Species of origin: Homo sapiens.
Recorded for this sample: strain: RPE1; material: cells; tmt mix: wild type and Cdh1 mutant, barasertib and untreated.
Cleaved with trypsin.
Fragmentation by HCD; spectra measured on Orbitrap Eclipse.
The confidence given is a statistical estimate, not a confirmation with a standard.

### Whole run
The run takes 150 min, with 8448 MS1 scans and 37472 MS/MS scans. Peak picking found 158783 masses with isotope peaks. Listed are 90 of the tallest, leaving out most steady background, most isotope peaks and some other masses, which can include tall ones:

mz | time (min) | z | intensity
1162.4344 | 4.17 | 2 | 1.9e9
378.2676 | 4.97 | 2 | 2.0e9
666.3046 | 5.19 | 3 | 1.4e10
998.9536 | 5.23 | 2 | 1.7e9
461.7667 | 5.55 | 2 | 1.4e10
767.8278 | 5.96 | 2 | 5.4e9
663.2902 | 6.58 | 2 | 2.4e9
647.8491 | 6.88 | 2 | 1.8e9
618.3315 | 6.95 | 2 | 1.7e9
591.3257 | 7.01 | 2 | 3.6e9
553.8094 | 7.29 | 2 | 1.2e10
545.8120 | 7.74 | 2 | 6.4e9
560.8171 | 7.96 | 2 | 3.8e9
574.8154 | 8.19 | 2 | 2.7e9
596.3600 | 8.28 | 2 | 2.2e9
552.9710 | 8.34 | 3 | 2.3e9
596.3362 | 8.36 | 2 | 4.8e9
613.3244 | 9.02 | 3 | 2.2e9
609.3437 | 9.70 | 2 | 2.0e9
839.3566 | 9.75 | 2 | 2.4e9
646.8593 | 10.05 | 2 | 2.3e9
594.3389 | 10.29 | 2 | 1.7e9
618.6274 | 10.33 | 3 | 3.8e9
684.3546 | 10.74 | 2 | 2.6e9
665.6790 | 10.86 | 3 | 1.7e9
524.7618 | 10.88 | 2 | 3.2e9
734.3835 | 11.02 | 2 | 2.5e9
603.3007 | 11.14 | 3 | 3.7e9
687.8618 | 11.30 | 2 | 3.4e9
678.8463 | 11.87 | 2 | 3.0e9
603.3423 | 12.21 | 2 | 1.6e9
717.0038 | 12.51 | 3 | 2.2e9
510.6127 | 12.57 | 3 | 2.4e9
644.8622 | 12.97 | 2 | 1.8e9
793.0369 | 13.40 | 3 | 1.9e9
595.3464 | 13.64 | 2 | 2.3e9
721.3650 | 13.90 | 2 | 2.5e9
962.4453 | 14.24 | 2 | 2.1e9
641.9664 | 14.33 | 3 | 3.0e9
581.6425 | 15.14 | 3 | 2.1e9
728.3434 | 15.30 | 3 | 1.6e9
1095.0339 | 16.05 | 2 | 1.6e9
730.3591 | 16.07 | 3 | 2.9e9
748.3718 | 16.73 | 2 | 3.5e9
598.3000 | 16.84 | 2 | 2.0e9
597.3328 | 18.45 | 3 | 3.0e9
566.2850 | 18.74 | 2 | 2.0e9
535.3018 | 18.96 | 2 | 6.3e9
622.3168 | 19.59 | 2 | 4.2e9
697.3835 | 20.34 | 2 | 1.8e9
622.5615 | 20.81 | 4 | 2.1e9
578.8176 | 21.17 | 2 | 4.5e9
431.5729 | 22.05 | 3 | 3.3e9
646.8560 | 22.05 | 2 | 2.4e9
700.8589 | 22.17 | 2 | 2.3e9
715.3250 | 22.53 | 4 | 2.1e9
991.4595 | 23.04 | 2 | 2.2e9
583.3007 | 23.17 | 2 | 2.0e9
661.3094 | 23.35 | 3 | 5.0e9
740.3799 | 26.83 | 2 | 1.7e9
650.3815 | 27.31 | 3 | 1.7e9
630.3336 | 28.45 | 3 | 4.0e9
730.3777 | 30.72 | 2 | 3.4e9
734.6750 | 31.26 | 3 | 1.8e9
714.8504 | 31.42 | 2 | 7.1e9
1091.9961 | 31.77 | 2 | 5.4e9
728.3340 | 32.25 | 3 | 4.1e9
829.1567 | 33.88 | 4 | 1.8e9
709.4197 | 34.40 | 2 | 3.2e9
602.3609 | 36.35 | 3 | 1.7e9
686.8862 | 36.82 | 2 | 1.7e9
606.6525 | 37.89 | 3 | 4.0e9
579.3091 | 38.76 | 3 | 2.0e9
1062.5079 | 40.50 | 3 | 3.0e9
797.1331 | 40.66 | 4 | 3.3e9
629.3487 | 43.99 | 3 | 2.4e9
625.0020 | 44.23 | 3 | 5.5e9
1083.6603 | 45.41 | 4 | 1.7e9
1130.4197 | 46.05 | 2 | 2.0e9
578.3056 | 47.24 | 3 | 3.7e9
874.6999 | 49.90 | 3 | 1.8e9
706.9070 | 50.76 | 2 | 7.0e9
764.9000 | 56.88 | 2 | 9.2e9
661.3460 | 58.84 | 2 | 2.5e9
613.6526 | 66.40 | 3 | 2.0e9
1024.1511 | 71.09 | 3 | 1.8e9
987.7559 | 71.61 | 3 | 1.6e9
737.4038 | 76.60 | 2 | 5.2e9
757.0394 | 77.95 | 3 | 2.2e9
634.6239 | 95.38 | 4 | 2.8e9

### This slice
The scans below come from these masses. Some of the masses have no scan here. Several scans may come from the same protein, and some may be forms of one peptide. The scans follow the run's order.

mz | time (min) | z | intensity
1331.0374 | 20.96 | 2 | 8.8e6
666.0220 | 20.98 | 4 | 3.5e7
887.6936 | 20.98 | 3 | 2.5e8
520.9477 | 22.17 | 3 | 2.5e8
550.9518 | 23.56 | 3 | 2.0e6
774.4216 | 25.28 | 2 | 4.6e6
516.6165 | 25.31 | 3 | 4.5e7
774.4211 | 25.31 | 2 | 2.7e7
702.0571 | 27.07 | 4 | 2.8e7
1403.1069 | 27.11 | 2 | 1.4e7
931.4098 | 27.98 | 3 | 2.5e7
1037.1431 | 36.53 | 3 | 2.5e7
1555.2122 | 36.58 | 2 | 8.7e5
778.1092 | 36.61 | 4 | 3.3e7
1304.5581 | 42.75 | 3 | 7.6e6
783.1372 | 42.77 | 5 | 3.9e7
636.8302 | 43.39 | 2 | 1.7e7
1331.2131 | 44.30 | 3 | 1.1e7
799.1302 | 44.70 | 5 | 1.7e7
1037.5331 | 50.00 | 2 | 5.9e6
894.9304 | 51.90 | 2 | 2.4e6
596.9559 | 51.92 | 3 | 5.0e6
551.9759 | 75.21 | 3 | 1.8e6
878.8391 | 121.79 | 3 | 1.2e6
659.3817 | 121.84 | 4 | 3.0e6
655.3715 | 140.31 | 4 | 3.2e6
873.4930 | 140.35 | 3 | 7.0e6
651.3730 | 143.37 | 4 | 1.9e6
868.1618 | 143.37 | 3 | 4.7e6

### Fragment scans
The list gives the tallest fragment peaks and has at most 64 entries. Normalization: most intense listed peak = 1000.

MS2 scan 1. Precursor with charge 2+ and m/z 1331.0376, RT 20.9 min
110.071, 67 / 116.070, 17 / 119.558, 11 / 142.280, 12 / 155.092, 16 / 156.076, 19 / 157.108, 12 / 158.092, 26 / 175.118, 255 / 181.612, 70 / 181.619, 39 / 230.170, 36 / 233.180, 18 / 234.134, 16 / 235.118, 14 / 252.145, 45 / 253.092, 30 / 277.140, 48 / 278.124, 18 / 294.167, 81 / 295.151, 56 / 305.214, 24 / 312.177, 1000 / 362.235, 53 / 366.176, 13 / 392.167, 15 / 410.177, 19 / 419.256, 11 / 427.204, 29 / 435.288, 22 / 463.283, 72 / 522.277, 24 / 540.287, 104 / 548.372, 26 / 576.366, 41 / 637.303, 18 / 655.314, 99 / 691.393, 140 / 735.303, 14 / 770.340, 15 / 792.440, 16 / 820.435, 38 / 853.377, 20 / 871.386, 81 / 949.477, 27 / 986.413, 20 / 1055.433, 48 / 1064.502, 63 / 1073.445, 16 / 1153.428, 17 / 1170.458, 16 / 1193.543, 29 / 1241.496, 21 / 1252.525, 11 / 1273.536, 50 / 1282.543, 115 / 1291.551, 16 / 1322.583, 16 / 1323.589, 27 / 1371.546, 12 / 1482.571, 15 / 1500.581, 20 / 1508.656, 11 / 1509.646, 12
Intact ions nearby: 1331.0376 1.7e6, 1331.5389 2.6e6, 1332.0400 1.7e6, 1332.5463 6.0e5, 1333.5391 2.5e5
Shortlist:
#1 [+304.2071]-GTLDEEDEEADS[+79.9663]DTDDIDHR	almost certain, 99%
From: GPN-loop GTPase 1 (GPN1, Q9HCN4)
Peaks accounted for:
y2	312.177
y1	175.118
b4	691.393
y4	540.287
y5	655.314
y7	871.386
y2-H2O	294.167
b2	463.283
H immonium	110.071
b7	1064.502
y2-NH3	295.151
b1	362.235
y9-H3PO4	1055.433
b3	576.366
b5	820.435
internal-DH	253.092
b8	1193.543
y3	427.204
b6	949.477
y1-NH3	158.092
a3	548.372
whole tag	305.214
y4-H2O	522.277
a2	435.288
y11-H3PO4	1241.496
y8	986.413
y7-H2O	853.377
y3-NH3	410.177
y5-H2O	637.303
b9	1322.583
y10-H3PO4	1170.458
a5	792.440
y6	770.340
internal-IDH	366.176
y1-H2O	157.108
b11	1508.656

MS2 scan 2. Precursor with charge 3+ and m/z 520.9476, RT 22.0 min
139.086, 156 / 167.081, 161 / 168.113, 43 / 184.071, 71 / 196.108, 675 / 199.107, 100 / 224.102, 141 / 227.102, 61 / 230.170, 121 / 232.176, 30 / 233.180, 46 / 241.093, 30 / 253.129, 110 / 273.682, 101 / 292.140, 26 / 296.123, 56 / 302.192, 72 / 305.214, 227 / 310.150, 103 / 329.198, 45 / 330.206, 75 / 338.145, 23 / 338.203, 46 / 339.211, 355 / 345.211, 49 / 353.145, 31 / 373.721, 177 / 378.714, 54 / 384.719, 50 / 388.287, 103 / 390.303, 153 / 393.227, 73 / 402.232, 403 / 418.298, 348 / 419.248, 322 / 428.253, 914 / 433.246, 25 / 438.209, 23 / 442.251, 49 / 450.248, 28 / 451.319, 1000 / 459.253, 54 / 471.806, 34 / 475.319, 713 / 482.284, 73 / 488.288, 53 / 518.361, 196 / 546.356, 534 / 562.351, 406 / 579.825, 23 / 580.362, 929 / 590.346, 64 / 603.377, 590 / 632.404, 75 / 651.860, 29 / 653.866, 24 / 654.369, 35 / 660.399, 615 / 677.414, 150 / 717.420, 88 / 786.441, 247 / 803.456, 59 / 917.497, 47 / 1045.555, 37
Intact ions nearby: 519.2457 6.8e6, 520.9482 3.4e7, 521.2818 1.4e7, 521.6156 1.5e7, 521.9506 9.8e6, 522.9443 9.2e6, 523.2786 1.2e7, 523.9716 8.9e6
Shortlist:
#1 [+304.2071]-LGAGGGS[+79.9663]PEK[+304.2071]	almost certain, 99%
From: E3 ubiquitin-protein ligase CHIP (STUB1, Q9UNE7)
Peaks accounted for:
y1	451.319
y2	580.362
b2	475.319
b5	660.399
b4	603.377
b3	546.356
y2-H2O	562.351
y5-H3PO4²⁺	402.232
y3²⁺	339.211
b1	418.298
b7-H3PO4	786.441
whole tag	305.214
a3	518.361
y4-H3PO4²⁺	373.721
a1	390.303
y3	677.414
internal-PE-CO	199.107
b6	717.420
y3-H2O²⁺	330.206
a5	632.404
internal-PE	227.102
y5-H3PO4	803.456
y7-H3PO4²⁺	459.253
prec-H3PO4³⁺	488.288
y7-H3PO4	917.497
y9-H3PO4	1045.555

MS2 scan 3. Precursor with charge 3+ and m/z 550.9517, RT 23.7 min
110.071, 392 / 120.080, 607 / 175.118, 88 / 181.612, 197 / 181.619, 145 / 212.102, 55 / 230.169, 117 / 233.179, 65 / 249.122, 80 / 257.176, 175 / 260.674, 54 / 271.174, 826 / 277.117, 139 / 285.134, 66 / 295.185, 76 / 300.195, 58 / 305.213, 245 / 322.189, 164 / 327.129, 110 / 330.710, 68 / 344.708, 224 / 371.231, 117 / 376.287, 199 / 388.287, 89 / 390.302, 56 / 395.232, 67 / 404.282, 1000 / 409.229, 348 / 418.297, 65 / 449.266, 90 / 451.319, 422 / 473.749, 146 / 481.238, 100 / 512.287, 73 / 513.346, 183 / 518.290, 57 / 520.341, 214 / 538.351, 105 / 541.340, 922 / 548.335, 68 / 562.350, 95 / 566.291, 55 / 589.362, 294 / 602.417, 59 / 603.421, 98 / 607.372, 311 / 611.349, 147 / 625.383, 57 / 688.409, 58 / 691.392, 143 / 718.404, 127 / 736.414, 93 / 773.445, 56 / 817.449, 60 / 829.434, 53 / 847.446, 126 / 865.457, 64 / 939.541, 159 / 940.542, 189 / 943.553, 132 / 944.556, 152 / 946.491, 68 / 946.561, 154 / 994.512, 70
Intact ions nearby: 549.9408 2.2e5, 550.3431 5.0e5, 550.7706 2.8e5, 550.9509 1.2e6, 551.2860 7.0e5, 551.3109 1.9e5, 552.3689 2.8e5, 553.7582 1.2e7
Shortlist:
#1 [+304.2071]-VHFEESS[+79.9663]K[+304.2071]	about even, 60%
#2 [+304.2071]-VHFEES[+79.9663]SK[+304.2071]	less likely, 35%
The doubt is over which residue is modified.
From: X-ray repair cross-complementing protein 6 (XRCC6, P12956)
Fragments explained for the first candidate:
b1	404.282
b2	541.340
b2²⁺	271.174
F immonium	120.080
y1	451.319
H immonium	110.071
b4²⁺	409.229
y3-H3PO4	607.372
whole tag	305.213
b3²⁺	344.708
y2-H3PO4	520.341
a1	376.287
a2	513.346
b5²⁺	473.749
internal-FE	277.117
y4-H3PO4	736.414
internal-FE-CO	249.122
b5	946.491
internal-HF	285.134
y5-H3PO4	865.457
b4	817.449
b3	688.409
prec-H3PO4³⁺	518.290
y2-H3PO4²⁺	260.674

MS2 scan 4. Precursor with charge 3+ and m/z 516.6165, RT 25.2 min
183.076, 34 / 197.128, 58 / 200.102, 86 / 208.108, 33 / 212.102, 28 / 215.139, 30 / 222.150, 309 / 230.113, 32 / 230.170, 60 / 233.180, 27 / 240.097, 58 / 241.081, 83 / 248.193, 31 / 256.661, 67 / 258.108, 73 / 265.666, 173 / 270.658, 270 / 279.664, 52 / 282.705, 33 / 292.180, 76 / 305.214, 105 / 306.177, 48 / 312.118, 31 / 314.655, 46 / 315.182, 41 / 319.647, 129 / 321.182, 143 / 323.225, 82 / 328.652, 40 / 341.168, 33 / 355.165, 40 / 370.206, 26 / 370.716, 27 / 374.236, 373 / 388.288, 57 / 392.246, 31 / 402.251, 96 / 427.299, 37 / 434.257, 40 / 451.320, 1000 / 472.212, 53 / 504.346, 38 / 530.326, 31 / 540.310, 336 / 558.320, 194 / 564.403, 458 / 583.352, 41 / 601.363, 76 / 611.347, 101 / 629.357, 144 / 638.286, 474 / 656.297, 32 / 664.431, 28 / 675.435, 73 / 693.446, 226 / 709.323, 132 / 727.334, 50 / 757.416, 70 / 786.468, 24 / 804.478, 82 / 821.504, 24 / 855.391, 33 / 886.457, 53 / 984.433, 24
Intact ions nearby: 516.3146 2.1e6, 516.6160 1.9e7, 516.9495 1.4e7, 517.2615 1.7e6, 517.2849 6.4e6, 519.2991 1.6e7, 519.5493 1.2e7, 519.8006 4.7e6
Shortlist:
#1 [+304.2071]-S[+79.9663]PSAQELK[+304.2071]	almost certain, 99%
From: E3 ubiquitin-protein ligase CHIP (STUB1, Q9UNE7) (or a close relative)
Peaks accounted for:
y1	451.320
b3-H2O	638.286
y2	564.403
y3	693.446
b3-H3PO4	558.320
b4-H3PO4	629.357
b4-H2O	709.323
whole tag	305.214
y4-H2O²⁺	402.251
internal-AQ	200.102
y4-NH3	804.478
y3-H2O	675.435
internal-QE	258.108
b5-H3PO4	757.416
internal-QE-H2O	240.097
b6-H3PO4	886.457
b1	472.212
b4	727.334
b5	855.391
y2²⁺	282.705
internal-QE-CO	230.113
b3	656.297
b6	984.433
y4	821.504

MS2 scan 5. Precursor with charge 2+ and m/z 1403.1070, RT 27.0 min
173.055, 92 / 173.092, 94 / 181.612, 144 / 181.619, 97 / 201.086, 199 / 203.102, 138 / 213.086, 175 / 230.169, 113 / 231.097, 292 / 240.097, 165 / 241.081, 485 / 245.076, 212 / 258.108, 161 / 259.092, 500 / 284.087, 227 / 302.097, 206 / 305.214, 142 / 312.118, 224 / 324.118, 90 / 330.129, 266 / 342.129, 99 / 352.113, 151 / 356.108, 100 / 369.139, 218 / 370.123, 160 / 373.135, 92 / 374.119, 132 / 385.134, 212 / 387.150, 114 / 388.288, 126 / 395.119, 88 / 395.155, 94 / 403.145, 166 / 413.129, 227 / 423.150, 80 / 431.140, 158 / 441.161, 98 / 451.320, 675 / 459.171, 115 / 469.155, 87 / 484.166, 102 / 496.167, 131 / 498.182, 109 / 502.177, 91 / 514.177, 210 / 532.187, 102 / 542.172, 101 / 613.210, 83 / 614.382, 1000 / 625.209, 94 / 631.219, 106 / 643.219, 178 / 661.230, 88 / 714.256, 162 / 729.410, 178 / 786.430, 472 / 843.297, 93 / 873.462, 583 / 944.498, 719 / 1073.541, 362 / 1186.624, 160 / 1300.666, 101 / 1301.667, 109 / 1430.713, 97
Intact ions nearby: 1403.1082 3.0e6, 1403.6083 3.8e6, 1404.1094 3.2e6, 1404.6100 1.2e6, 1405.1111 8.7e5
Shortlist:
#1 TEGDEEAEEEQEENLEASGDYK[+304.2071]	almost certain, 99%
From: X-ray repair cross-complementing protein 6 (XRCC6, P12956)
Peaks accounted for:
y2	614.382
y6	944.498
y1	451.320
y5	873.462
internal-EE	259.092
internal-EE-H2O	241.081
y4	786.430
y7	1073.541
b2	231.097
internal-EEA	330.129
internal-EGD-H2O	284.087
internal-EEA-H2O	312.118
internal-EEQ-H2O	369.139
internal-DE	245.076
b4-H2O	385.134
b5-H2O	514.177
internal-EGD	302.097
internal-EA	201.086
y3	729.410
b6-H2O	643.219
b2-H2O	213.086
b4	403.145
internal-EQ-H2O	240.097
b7-H2O	714.256
internal-EQ	258.108
y8	1186.624
internal-EGDE	431.140
whole tag	305.214
a2	203.102
internal-DEE	374.119
internal-EEAE	459.171
internal-EEQ	387.150
y9+i	1301.667
b5	532.187
y9	1300.666
internal-DEE-H2O	356.108
internal-EA-CO	173.092
b8-H2O	843.297
internal-EEN	373.135
internal-GD	173.055
b6	661.230
internal-SGDY	423.150

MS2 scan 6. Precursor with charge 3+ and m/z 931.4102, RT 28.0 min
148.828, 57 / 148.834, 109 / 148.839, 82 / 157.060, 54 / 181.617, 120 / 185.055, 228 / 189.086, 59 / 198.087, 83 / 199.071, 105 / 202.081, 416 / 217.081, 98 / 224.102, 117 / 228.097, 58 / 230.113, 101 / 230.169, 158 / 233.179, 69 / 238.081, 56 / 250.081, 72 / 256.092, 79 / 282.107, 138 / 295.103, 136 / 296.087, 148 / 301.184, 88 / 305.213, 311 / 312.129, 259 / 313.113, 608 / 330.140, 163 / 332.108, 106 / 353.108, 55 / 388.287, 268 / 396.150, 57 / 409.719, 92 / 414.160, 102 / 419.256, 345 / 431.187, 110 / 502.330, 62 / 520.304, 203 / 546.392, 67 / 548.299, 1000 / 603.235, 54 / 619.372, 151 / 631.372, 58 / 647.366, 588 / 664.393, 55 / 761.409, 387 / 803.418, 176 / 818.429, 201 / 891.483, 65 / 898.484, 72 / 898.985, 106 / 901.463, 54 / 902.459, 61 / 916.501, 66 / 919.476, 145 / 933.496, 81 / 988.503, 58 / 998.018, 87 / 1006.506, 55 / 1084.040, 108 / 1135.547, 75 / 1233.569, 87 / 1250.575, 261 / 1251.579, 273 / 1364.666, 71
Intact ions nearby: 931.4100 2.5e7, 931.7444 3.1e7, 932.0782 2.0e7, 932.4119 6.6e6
Shortlist:
#1 [+304.2071]-NEVNGTSEDIK[+304.2071]S[+79.9663]EGDTQS[+79.9663]N	highly likely, 95%
From: Luc7-like protein 3 (LUC7L3, O95232)
Peaks accounted for:
b2	548.299
b3	647.366
y2-H3PO4	202.081
b4	761.409
b1	419.256
whole tag	305.213
b9+i	1251.579
b9	1250.575
a2	520.304
b5	818.429
y3-H3PO4	330.140
a3	619.372
b6	919.476
y4-H3PO4	431.187
internal-SED	332.108
b11²⁺+i	898.985
internal-SE-H2O	199.071
internal-TQ	230.113
internal-SE	217.081
b8	1135.547
b11²⁺	898.484
internal-IK[+304.2071]	546.392
a6	891.483
b6-NH3	902.459
internal-TS	189.086
b7-H2O	988.503
b7	1006.506
b6-H2O	901.463
y6-H3PO4	603.235

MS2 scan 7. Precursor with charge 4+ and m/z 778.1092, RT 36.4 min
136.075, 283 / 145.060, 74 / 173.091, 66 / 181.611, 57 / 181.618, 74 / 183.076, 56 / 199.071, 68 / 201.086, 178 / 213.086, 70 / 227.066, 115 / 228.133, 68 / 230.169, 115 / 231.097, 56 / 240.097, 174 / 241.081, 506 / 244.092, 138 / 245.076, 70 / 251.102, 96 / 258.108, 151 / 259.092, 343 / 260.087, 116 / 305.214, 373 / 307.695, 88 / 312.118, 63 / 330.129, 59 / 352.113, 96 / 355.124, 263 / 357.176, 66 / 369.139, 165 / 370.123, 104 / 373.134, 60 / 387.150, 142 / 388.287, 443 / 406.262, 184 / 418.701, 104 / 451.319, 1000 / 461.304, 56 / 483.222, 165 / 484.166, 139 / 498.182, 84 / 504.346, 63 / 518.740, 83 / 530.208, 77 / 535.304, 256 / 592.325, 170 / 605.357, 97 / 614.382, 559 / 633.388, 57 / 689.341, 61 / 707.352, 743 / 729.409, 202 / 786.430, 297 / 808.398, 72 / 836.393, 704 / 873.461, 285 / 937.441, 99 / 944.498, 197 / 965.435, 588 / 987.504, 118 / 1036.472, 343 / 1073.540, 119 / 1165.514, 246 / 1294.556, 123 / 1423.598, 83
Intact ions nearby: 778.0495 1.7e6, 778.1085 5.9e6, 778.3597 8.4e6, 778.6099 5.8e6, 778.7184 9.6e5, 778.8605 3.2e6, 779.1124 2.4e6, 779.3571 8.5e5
Relative to scan 5, the neutral mass is about 304.21 Da heavier. Shared peaks include that scan's y1, y2, y3, y4, y5, y6 and y7. Moved by the same mass: scan 5's b2 to 535.304, b4 to 707.352, b5 to 836.393, b6 to 965.435.
Shortlist:
#1 [+304.2071]-TEGDEEAEEEQEENLEASGDYK[+304.2071]	almost certain, 99%
From: X-ray repair cross-complementing protein 6 (XRCC6, P12956)
Peaks accounted for:
y1	451.319
b4	707.352
b5	836.393
b6	965.435
y2	614.382
internal-EE-H2O	241.081
whole tag	305.214
internal-EE	259.092
b7	1036.472
y4	786.430
y5	873.461
Y immonium	136.075
internal-EEN-H2O	355.124
b2	535.304
b8	1165.514
y3	729.409
y6	944.498
b1	406.262
internal-EA	201.086
internal-EQ-H2O	240.097
b3	592.325
internal-EEQ-H2O	369.139
internal-EQ	258.108
internal-EEQ	387.150
internal-EN	244.092
b9	1294.556
y7	1073.540
internal-SGD	260.087
internal-DE-H2O	227.066
a6	937.441
y2²⁺	307.695
b10	1423.598
internal-SG	145.060
a5	808.398
internal-DE	245.076
internal-NL	228.133
internal-ENL	357.176
internal-EA-CO	173.091
internal-EEA-H2O	312.118
b4-H2O	689.341
internal-EEN	373.134
internal-EEA	330.129
internal-EA-H2O	183.076
internal-EE-CO	231.097

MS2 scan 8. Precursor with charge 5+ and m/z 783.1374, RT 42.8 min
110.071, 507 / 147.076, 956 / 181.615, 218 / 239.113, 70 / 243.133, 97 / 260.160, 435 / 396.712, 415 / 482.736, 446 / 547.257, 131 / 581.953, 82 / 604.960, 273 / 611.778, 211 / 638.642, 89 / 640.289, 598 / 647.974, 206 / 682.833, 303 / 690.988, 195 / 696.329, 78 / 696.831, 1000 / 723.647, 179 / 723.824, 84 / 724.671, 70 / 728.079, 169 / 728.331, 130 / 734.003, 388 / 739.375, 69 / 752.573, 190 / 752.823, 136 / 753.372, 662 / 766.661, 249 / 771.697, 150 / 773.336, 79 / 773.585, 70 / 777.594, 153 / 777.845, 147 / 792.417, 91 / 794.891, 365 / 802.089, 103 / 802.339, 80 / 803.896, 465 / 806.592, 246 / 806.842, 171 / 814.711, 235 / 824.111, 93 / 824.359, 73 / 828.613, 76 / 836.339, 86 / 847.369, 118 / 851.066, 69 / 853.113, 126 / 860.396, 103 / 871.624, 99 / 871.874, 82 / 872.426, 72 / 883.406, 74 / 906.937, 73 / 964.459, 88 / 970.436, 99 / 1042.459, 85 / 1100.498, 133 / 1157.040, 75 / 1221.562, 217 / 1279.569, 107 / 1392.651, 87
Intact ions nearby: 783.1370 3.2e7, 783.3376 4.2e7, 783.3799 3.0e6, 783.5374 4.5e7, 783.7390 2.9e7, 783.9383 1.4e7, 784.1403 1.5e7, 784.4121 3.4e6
Shortlist:
#1 [+304.2071]-TRDDGDEEGLLTHS[+79.9663]EEELEHSQDTDADDGALQ	highly likely, 90%
#2 [+304.2071]-TRDDGDEEGLLT[+79.9663]HSEEELEHSQDTDADDGALQ	less likely, 10%
The doubt is over which residue is modified.
From: RNA-binding protein Raly (RALY, Q9UKM9)
Fragments explained for the first candidate:
b10²⁺	696.831
y1	147.076
b11²⁺	753.372
b9²⁺	640.289
H immonium	110.071
b12²⁺	803.896
b6²⁺	482.736
y2	260.160
b4²⁺	396.712
b12-H2O²⁺	794.891
b17³⁺	766.661
b19-H3PO4²⁺	1221.562
b8²⁺	611.778
b16³⁺	723.647
b17-H3PO4²⁺	1100.498
b7²⁺	547.257
b19³⁺	847.369
b9	1279.569
y2-NH3	243.133
b4	792.417
b6	964.459
b10	1392.651
b13³⁺	581.953
b18-H3PO4²⁺	1157.040
b14-H3PO4²⁺	906.937
b13²⁺	872.426
internal-TH	239.113

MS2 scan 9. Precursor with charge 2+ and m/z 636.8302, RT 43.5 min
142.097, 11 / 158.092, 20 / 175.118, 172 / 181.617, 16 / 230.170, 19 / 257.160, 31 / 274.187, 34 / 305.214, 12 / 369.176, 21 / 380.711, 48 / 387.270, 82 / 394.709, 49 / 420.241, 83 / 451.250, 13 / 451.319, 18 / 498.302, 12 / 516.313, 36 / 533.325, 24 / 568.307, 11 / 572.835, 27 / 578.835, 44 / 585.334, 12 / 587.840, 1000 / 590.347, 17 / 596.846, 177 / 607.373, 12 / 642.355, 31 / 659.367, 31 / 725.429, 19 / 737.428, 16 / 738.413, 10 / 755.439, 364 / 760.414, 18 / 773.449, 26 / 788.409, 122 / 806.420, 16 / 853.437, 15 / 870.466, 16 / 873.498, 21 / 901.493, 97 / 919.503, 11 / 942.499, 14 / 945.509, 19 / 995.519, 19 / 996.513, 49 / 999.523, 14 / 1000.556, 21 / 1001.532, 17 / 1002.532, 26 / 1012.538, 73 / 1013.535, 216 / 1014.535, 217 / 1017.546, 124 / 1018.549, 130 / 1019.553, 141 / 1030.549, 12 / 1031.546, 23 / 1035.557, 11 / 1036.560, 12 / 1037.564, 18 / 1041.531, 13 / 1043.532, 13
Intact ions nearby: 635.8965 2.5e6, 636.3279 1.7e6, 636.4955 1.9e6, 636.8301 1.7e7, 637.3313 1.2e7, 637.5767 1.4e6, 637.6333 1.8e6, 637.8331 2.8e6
Shortlist:
#1 [+304.2071]-DLGS[+79.9663]ELVR	almost certain, 99%
From: Hepatocyte growth factor receptor (MET, P08581)
Peaks accounted for:
prec-H3PO4²⁺	587.840
y7-H3PO4	755.439
y1	175.118
b5-H3PO4	788.409
b6-H3PO4	901.493
b1	420.241
y3	387.270
y4	516.313
y2	274.187
y2-NH3	257.160
b4-H3PO4	659.367
y6-H3PO4	642.355
b2	533.325
b7-H3PO4	1000.556
y1-NH3	158.092
b3	590.347
whole tag	305.214
y5-H3PO4	585.334
y4-H2O	498.302

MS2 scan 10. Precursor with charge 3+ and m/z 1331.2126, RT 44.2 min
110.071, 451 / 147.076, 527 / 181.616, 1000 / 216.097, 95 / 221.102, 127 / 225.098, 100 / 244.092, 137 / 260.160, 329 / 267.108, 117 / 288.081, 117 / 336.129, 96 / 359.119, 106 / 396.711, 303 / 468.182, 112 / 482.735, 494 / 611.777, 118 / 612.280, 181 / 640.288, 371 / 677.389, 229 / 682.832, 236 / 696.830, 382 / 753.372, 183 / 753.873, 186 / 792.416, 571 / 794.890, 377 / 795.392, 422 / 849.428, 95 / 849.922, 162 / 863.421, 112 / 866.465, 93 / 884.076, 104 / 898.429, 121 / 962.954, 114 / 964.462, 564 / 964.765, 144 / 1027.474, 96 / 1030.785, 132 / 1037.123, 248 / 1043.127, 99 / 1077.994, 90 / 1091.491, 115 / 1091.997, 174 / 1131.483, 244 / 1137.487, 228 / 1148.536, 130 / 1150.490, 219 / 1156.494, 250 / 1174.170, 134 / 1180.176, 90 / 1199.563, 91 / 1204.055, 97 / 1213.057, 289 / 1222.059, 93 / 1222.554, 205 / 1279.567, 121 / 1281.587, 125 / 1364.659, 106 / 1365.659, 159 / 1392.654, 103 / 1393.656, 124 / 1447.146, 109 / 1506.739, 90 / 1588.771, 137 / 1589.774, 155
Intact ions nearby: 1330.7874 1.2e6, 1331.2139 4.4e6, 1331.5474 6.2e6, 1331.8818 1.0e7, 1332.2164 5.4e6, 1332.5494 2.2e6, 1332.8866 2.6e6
Relative to scan 8, this peptide measures about 79.97 Da heavier. Recurring here: that scan's b8²⁺, b9, b9²⁺, b10, b10²⁺, b11²⁺, y1 and y2.
Shortlist:
#1 [+304.2071]-TRDDGDEEGLLT[+79.9663]HSEEELEHS[+79.9663]QDTDADDGALQ	about even, 50%
#2 [+304.2071]-TRDDGDEEGLLT[+79.9663]HSEEELEHSQDT[+79.9663]DADDGALQ	less likely, 25%
#3 [+304.2071]-TRDDGDEEGLLT[+79.9663]HS[+79.9663]EEELEHSQDTDADDGALQ	less likely, 15%
The doubt is over which residue is modified.
From: RNA-binding protein Raly (RALY, Q9UKM9)
Fragments explained for the first candidate:
b4	792.416
b6	964.462
y1	147.076
b6²⁺	482.735
H immonium	110.071
b12-H3PO4²⁺+i	795.392
b10²⁺	696.830
b12-H3PO4²⁺	794.890
b9²⁺	640.288
y2	260.160
b4²⁺	396.711
b3	677.389
b8	1222.554
b11²⁺+i	753.873
b11²⁺	753.372
a10+i	1365.659
b12-H3PO4+i	1589.774
b12-H3PO4	1588.771
internal-QD	244.092
b10+i	1393.656
b9	1279.567
b8²⁺	611.777
internal-EH	267.108
internal-DDG	288.081
b13-H3PO4²⁺	863.421
internal-ADDG	359.119
a10	1364.659
b10	1392.654
internal-HS	225.098
internal-QD-CO	216.097

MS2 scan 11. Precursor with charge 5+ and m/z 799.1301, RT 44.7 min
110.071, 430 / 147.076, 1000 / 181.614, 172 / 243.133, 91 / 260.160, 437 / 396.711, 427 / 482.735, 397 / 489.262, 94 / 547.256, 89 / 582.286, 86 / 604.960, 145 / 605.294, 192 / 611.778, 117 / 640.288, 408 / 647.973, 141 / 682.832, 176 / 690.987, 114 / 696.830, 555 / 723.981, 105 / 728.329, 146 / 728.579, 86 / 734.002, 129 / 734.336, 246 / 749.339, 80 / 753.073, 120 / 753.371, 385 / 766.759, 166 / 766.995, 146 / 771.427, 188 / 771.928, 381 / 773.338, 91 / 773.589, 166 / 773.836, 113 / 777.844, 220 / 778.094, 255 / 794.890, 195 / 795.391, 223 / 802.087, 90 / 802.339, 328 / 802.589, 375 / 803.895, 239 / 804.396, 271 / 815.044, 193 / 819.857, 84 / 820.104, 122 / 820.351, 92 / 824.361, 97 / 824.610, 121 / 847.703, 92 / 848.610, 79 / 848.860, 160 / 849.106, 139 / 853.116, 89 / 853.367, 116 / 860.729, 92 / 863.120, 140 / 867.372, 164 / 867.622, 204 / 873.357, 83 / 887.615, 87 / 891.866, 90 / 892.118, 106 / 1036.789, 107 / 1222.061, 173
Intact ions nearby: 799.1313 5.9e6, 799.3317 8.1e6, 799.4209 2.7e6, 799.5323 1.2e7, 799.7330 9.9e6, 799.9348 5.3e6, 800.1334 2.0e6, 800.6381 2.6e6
Shortlist:
#1 [+304.2071]-TRDDGDEEGLLTHS[+79.9663]EEELEHS[+79.9663]QDTDADDGALQ	less likely, 30%
#2 [+304.2071]-TRDDGDEEGLLTHS[+79.9663]EEELEHSQDT[+79.9663]DADDGALQ	less likely, 15%
#3 [+304.2071]-TRDDGDEEGLLT[+79.9663]HS[+79.9663]EEELEHSQDTDADDGALQ	less likely, 15%
#4 [+304.2071]-TRDDGDEEGLLT[+79.9663]HSEEELEHS[+79.9663]QDTDADDGALQ	less likely, 10%
The doubt is over which residue is modified.
From: RNA-binding protein Raly (RALY, Q9UKM9), if the peptide is right
Fragments explained for the first candidate:
y1	147.076
b10²⁺	696.830
y2	260.160
H immonium	110.071
b4²⁺	396.711
b9²⁺	640.288
b6²⁺	482.735
b11²⁺	753.371
b12²⁺+i	804.396
b12²⁺	803.895
b12-H2O²⁺+i	795.391
b12-H2O²⁺	794.890
b8²⁺	611.778
y2-NH3	243.133
b7²⁺	547.256

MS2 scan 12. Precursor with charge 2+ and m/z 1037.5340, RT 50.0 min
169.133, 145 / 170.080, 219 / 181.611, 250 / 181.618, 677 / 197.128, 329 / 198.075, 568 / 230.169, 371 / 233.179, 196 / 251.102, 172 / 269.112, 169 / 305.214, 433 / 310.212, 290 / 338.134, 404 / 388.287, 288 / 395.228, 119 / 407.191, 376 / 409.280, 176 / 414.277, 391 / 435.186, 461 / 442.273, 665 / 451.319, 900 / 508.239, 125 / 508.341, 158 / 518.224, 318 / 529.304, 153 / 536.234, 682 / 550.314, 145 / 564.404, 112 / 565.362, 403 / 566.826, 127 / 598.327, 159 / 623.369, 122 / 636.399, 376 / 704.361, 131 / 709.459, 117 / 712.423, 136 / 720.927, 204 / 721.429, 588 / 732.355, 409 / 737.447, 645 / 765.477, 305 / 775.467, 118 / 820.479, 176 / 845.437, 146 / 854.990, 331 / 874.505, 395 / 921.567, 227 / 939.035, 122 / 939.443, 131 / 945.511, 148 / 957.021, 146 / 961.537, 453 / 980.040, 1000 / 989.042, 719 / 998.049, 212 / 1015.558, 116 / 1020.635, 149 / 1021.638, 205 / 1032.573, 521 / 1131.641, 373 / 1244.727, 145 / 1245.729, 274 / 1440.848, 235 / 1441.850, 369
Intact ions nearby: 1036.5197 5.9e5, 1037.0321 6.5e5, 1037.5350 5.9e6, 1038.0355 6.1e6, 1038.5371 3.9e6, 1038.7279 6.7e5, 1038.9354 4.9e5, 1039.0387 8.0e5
Shortlist:
#1 [+304.2071]-HSS[+79.9663]WGDVGVGGSLK[+304.2071]	highly likely, 95%
From: Starch-binding domain-containing protein 1 (STBD1, O95210)
Peaks accounted for:
y1	451.319
b1	442.273
whole tag	305.214
a1	414.277
y5	765.477
y7	921.567
b3-H3PO4	598.327
b2	529.304
y8	1020.635
y2	564.404

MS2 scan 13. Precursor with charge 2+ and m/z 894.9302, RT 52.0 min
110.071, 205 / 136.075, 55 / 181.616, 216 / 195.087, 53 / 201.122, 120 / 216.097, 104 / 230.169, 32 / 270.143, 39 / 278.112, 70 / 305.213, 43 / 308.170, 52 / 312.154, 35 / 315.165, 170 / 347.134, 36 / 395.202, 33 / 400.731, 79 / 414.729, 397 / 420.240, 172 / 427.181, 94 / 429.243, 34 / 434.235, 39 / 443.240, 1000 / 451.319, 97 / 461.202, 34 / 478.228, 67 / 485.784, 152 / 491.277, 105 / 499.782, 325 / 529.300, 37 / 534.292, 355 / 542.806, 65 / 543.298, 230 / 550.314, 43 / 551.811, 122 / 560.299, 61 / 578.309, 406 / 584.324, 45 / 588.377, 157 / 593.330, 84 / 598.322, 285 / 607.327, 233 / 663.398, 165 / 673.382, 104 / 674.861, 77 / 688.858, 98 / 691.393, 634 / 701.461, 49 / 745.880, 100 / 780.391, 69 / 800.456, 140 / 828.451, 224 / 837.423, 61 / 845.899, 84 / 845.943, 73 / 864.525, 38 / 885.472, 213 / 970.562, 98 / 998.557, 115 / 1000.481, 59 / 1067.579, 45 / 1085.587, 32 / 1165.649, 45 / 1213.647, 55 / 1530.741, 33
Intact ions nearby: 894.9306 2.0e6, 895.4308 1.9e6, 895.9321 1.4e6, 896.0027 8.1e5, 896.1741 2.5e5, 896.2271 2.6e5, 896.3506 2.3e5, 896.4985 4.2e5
Shortlist:
#1 [+304.2071]-DASLHGLSQYNS[+79.9663]L	almost certain, 99%
From: Isoform 4 of Microtubule cross-linking factor 1 (MTCL1, Q9Y4B5-4)
Peaks accounted for:
b6²⁺	443.240
b4	691.393
b3	578.309
b8-H2O²⁺	534.292
b7²⁺	499.782
b9-H2O²⁺	598.322
b9²⁺	607.327
b8²⁺	543.298
b5	828.451
b6	885.472
H immonium	110.071
b1	420.240
y3-H3PO4	315.165
a4	663.398
a5	800.456
y2-H3PO4	201.122
b7	998.557
b2	491.277
internal-SQ	216.097
b4-H2O	673.382
b11²⁺	745.880
a7	970.562
b10²⁺	688.858
prec-H3PO4²⁺	845.943
internal-YN	278.112
b12-H3PO4²⁺	780.391
y4-H3PO4	478.228
b3-H2O	560.299
y9-H3PO4	1000.481
b9	1213.647
Y immonium	136.075
internal-HG	195.087
internal-LHG	308.170
b8-H2O	1067.579
whole tag	305.213
a3	550.314
b6-H2O²⁺	434.235
internal-SLHG	395.202
b8	1085.587

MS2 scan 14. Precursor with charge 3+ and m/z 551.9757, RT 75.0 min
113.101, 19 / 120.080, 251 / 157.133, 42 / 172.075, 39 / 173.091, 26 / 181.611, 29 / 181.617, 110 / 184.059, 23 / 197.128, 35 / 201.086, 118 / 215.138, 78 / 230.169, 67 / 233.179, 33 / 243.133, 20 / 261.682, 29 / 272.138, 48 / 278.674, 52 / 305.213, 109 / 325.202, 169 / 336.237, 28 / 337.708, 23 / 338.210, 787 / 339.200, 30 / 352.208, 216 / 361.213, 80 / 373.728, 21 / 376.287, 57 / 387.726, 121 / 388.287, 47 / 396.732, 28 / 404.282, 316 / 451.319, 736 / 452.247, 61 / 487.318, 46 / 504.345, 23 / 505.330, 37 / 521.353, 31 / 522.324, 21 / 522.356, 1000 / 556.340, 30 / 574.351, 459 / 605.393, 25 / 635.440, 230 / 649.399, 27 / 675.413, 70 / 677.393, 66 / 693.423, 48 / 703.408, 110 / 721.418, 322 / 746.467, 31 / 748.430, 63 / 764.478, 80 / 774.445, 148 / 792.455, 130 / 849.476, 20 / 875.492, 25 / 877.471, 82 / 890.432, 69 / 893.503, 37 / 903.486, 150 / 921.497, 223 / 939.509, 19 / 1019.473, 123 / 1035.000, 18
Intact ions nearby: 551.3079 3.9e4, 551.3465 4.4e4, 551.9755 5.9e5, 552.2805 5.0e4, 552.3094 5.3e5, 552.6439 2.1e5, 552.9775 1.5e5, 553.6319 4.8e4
Shortlist:
#1 [+304.2071]-VTS[+79.9663]FAELAK[+304.2071]	highly likely, 85%
#2 [+304.2071]-VT[+79.9663]SFAELAK[+304.2071]	less likely, 15%
The doubt is over which residue is modified.
From: AP-4 complex accessory subunit RUSC2 (RUSC2, Q8N2Y8)
Fragments explained for the first candidate:
y2	522.356
y1	451.319
b3-H3PO4	574.351
b4-H3PO4	721.418
b1	404.282
F immonium	120.080
y3	635.440
b6-H3PO4	921.497
b5-H3PO4	792.455
b6	1019.473
internal-AE	201.086
whole tag	305.213
y4	764.478
internal-EL-CO	215.138
b5	890.432
a1	376.287
b2-H2O	487.318
b2	505.330
y4-H2O	746.467
y2²⁺	261.682
internal-AE-CO	173.091
y2-H2O	504.345
internal-EL	243.133

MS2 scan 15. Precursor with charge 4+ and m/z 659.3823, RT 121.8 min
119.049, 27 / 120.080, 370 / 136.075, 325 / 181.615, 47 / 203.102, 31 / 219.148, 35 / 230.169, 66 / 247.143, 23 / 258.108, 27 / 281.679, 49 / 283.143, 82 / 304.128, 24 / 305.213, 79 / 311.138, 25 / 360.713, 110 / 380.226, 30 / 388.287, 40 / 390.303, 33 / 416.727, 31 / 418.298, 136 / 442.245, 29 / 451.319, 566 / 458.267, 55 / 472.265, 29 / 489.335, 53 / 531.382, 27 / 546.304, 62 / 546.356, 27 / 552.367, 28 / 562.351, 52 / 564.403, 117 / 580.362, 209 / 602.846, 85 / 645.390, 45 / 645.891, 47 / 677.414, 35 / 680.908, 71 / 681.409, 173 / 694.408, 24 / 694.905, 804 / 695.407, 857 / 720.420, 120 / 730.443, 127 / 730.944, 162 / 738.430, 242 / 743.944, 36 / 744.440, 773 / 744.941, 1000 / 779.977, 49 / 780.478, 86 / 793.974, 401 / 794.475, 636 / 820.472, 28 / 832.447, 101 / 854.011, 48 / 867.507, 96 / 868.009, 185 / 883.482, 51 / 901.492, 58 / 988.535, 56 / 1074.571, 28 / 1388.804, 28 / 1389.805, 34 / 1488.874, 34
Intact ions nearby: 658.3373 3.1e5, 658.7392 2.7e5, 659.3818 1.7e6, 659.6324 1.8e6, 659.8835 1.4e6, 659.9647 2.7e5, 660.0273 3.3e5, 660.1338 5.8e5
Shortlist:
#1 [+304.2071]-IISSDRDLLAVVFYGTEK[+304.2071]	almost certain, 99%
From: X-ray repair cross-complementing protein 6 (XRCC6, P12956)
Peaks accounted for:
b11²⁺+i	744.941
b10²⁺+i	695.407
b10²⁺	694.905
b11²⁺	744.440
b12²⁺+i	794.475
y1	451.319
b12²⁺	793.974
F immonium	120.080
Y immonium	136.075
y4	738.430
y2	580.362
b13²⁺+i	868.009
y3	681.409
b1	418.298
y4-H2O	720.420
y4-H2O²⁺	360.713
b13²⁺	867.507
b8²⁺	602.846
internal-FY-CO	283.143
whole tag	305.213
b7²⁺	546.304
y5	901.492
y2-H2O	562.351
y5-H2O	883.482
y2-H2O²⁺	281.679
internal-VF-CO	219.148
b10+i	1389.805
a1	390.303
y5-H2O²⁺	442.245
b10	1388.804
b5	820.472
b7-NH3	1074.571
b2	531.382
internal-FY	311.138
internal-VF	247.143

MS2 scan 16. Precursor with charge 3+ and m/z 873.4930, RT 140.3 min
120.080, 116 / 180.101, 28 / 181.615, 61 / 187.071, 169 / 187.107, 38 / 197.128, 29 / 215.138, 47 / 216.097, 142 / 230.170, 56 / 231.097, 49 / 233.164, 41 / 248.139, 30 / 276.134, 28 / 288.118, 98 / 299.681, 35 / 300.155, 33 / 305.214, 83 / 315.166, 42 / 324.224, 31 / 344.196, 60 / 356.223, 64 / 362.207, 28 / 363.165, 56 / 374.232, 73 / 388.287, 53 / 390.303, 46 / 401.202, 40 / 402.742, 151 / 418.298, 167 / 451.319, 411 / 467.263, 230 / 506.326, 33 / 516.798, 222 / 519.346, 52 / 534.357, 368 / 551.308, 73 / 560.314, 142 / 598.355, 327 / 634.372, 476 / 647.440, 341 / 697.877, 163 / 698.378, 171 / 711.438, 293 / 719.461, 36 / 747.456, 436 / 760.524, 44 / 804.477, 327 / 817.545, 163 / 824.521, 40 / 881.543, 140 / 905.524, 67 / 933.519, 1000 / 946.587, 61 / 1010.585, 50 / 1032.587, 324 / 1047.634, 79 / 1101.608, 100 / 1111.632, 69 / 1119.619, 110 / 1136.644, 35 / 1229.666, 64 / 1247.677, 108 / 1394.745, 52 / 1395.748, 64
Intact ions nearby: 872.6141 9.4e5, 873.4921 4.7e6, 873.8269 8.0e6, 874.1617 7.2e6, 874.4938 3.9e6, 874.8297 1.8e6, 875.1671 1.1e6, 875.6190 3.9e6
Shortlist:
#1 [+304.2071]-ITDIGEVSQFLTEGIIM[+15.9949]K[+304.2071]	almost certain, 99%
From: Hepatocyte growth factor receptor (MET, P08581)
Peaks accounted for:
b6	933.519
b3	634.372
b4	747.456
y1	451.319
y2-CH4SO	534.357
y3-CH4SO	647.440
b5	804.477
y2	598.355
b7	1032.587
y3	711.438
internal-GE	187.071
b1	418.298
y5-CH4SO	817.545
internal-SQ	216.097
y5	881.543
F immonium	120.080
b8	1119.619
b9	1247.677
b8-H2O	1101.608
internal-TEG	288.118
whole tag	305.214
y7-CH4SO	1047.634
y7	1111.632
a6	905.524
y3²⁺	356.223
b10+i	1395.748
b9-H2O	1229.666
y6-CH4SO	946.587
internal-FLT-H2O	344.196
internal-SQF	363.165
b2	519.346
b10	1394.745
y6	1010.585
internal-TE	231.097
internal-LT	215.138
a1	390.303
y4-CH4SO	760.524
internal-VSQ	315.166
y4	824.521
internal-LTEG	401.202
internal-VS	187.107
a4	719.461
y2²⁺	299.681
internal-IGE	300.155
y3-CH4SO²⁺	324.224
internal-QF-CO	248.139
internal-LT-H2O	197.128
internal-FLT	362.207
internal-QF	276.134

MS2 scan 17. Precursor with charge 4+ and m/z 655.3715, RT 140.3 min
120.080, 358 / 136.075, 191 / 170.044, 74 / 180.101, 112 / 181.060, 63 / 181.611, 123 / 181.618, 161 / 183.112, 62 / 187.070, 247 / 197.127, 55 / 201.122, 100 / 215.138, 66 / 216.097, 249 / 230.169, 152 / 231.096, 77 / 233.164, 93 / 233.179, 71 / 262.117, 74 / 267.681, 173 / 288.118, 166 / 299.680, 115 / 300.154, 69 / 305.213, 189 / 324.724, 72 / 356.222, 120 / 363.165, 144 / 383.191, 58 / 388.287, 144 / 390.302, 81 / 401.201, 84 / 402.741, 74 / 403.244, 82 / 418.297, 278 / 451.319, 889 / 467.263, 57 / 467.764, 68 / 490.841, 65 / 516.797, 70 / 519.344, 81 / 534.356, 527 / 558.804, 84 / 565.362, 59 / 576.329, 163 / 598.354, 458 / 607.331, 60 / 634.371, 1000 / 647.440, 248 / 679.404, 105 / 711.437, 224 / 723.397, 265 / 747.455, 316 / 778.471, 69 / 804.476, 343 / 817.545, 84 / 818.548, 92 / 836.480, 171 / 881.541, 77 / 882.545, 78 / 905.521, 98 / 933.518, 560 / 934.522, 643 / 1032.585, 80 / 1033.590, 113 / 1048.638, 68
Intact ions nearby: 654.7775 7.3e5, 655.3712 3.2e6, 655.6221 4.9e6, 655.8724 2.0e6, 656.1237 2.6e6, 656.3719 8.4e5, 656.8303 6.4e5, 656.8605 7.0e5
Same neutral mass as scan 16, at another charge and at about the same time. The peaks in common include that scan's b6, b7, y1, y2, y2²⁺, y3, y3²⁺ and y5.
Shortlist:
#1 [+304.2071]-ITDIGEVSQFLTEGIIM[+15.9949]K[+304.2071]	almost certain, 99%
From: Hepatocyte growth factor receptor (MET, P08581)
Peaks accounted for:
b3	634.371
y1	451.319
b6+i	934.522
b6	933.518
y2-CH4SO	534.356
y2	598.354
F immonium	120.080
b5	804.476
b4	747.455
b1	418.297
internal-SQ	216.097
y3-CH4SO	647.440
internal-GE	187.070
y3	711.437
whole tag	305.213
y2-CH4SO²⁺	267.681
internal-TEG	288.118
internal-SQF	363.165
y3²⁺	356.222
y2²⁺	299.680
a6	905.521
internal-LTEG	401.201
y5-CH4SO	817.545
a1	390.302
b2	519.344
b7	1032.585
y5+i	882.545
internal-TE	231.096
y5	881.541
internal-IGE	300.154
internal-LT	215.138
internal-LT-H2O	197.127

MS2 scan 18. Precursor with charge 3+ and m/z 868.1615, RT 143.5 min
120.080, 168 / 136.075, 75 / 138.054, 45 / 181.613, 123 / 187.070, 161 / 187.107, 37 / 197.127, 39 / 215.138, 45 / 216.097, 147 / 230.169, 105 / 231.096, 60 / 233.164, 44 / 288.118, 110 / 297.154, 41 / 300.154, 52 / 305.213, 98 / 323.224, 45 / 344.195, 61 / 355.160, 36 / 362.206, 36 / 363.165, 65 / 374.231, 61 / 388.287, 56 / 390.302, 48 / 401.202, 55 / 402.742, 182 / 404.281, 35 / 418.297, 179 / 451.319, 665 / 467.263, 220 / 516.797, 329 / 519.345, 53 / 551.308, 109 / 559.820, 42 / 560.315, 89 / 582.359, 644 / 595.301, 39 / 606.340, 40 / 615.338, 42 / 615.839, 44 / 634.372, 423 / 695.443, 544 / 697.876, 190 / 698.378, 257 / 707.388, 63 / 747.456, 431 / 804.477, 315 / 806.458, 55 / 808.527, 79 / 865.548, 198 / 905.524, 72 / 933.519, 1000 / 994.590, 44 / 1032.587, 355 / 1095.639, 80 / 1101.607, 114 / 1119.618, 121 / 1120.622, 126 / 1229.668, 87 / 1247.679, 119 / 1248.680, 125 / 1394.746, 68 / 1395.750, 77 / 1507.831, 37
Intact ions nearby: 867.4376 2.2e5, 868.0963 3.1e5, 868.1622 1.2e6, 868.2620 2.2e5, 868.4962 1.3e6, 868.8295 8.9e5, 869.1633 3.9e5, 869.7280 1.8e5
Compared with scan 17, this peptide measures about 15.99 Da lighter. Recurring here: scan 17's b1, b2, b3, b4, b5, b6, b7 and y1. Shifted by that mass: that scan's y2 to 582.359, y3 to 695.443, y5 to 865.548.
Shortlist:
#1 [+304.2071]-ITDIGEVSQFLTEGIIMK[+304.2071]	almost certain, 99%
From: Hepatocyte growth factor receptor (MET, P08581)
Peaks accounted for:
b6	933.519
y1	451.319
y2	582.359
y3	695.443
b4	747.456
b3	634.372
b7	1032.587
b5	804.477
y5	865.548
b1	418.297
F immonium	120.080
internal-GE	187.070
internal-SQ	216.097
b8+i	1120.622
b9+i	1248.680
b8	1119.618
b9	1247.679
b8-H2O	1101.607
internal-TEG	288.118
whole tag	305.213
b9-H2O	1229.668
y7	1095.639
y4	808.527
b10+i	1395.750
a6	905.524
b10	1394.746
internal-SQF	363.165
internal-FLT-H2O	344.195
internal-TE	231.096
internal-LTEG	401.202
b2	519.345
internal-IGE	300.154
a1	390.302
internal-LT	215.138
y6	994.590
internal-LT-H2O	197.127
b11	1507.831
internal-VS	187.107
internal-FLT	362.206

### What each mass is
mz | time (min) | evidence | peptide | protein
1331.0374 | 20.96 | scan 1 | [+304.2071]-GTLDEEDEEADS[+79.9663]DTDDIDHR | GPN1
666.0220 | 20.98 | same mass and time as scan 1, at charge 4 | [+304.2071]-GTLDEEDEEADS[+79.9663]DTDDIDHR | GPN1
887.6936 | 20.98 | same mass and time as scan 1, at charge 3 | [+304.2071]-GTLDEEDEEADS[+79.9663]DTDDIDHR | GPN1
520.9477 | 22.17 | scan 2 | [+304.2071]-LGAGGGS[+79.9663]PEK[+304.2071] | STUB1
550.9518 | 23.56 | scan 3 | [+304.2071]-VHFEESS[+79.9663]K[+304.2071] (site uncertain) | XRCC6
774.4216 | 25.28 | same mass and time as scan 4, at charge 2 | [+304.2071]-S[+79.9663]PSAQELK[+304.2071] | STUB1 (or a close relative)
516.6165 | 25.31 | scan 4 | [+304.2071]-S[+79.9663]PSAQELK[+304.2071] | STUB1 (or a close relative)
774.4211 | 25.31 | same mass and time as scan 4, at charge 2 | [+304.2071]-S[+79.9663]PSAQELK[+304.2071] | STUB1 (or a close relative)
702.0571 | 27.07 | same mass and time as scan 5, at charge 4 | TEGDEEAEEEQEENLEASGDYK[+304.2071] | XRCC6
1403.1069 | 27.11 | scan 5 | TEGDEEAEEEQEENLEASGDYK[+304.2071] | XRCC6
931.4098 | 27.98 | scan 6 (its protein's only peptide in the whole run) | [+304.2071]-NEVNGTSEDIK[+304.2071]S[+79.9663]EGDTQS[+79.9663]N | LUC7L3 (rests on one peptide)
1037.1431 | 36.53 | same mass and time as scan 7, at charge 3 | [+304.2071]-TEGDEEAEEEQEENLEASGDYK[+304.2071] | XRCC6
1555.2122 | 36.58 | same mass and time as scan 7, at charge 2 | [+304.2071]-TEGDEEAEEEQEENLEASGDYK[+304.2071] | XRCC6
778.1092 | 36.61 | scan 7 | [+304.2071]-TEGDEEAEEEQEENLEASGDYK[+304.2071] | XRCC6
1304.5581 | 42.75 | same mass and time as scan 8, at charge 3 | [+304.2071]-TRDDGDEEGLLTHS[+79.9663]EEELEHSQDTDADDGALQ (site uncertain) | RALY
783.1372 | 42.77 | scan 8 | [+304.2071]-TRDDGDEEGLLTHS[+79.9663]EEELEHSQDTDADDGALQ (site uncertain) | RALY
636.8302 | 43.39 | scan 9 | [+304.2071]-DLGS[+79.9663]ELVR | MET
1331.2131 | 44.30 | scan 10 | [+304.2071]-TRDDGDEEGLLT[+79.9663]HSEEELEHS[+79.9663]QDTDADDGALQ (site uncertain) | RALY
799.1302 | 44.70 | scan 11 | [+304.2071]-TRDDGDEEGLLTHS[+79.9663]EEELEHS[+79.9663]QDTDADDGALQ (only a guess) | RALY, if the peptide is right
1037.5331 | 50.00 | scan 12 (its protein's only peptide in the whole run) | [+304.2071]-HSS[+79.9663]WGDVGVGGSLK[+304.2071] | STBD1 (rests on one peptide)
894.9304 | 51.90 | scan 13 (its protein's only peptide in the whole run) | [+304.2071]-DASLHGLSQYNS[+79.9663]L | MTCL1 (rests on one peptide)
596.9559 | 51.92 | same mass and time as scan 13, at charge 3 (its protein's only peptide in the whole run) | [+304.2071]-DASLHGLSQYNS[+79.9663]L | MTCL1 (rests on one peptide)
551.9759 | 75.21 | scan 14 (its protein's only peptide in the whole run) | [+304.2071]-VTS[+79.9663]FAELAK[+304.2071] (site uncertain) | RUSC2 (rests on one peptide)
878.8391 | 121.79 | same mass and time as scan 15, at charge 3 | [+304.2071]-IISSDRDLLAVVFYGTEK[+304.2071] | XRCC6
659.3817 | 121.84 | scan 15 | [+304.2071]-IISSDRDLLAVVFYGTEK[+304.2071] | XRCC6
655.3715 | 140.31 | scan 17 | [+304.2071]-ITDIGEVSQFLTEGIIM[+15.9949]K[+304.2071] | MET
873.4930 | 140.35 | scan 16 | [+304.2071]-ITDIGEVSQFLTEGIIM[+15.9949]K[+304.2071] | MET
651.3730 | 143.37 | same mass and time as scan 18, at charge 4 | [+304.2071]-ITDIGEVSQFLTEGIIMK[+304.2071] | MET
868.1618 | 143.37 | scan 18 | [+304.2071]-ITDIGEVSQFLTEGIIMK[+304.2071] | MET

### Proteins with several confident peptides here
- Scans 2 and 4: 2 peptides of E3 ubiquitin-protein ligase CHIP (STUB1, Q9UNE7). These scans cover residues 13-30 of its 303 residues. 1 of the peptides could also come from a close relative.
- Scans 3, 5, 7 and 15: 3 peptides of X-ray repair cross-complementing protein 6 (XRCC6, P12956). These scans cover residues 10-31, 75-92 and 231-238 of its 609 residues.
- Scans 9, 16, 17 and 18: 2 peptides of Hepatocyte growth factor receptor (MET, P08581). These scans cover residues 963-970 and 1115-1132 of its 1390 residues.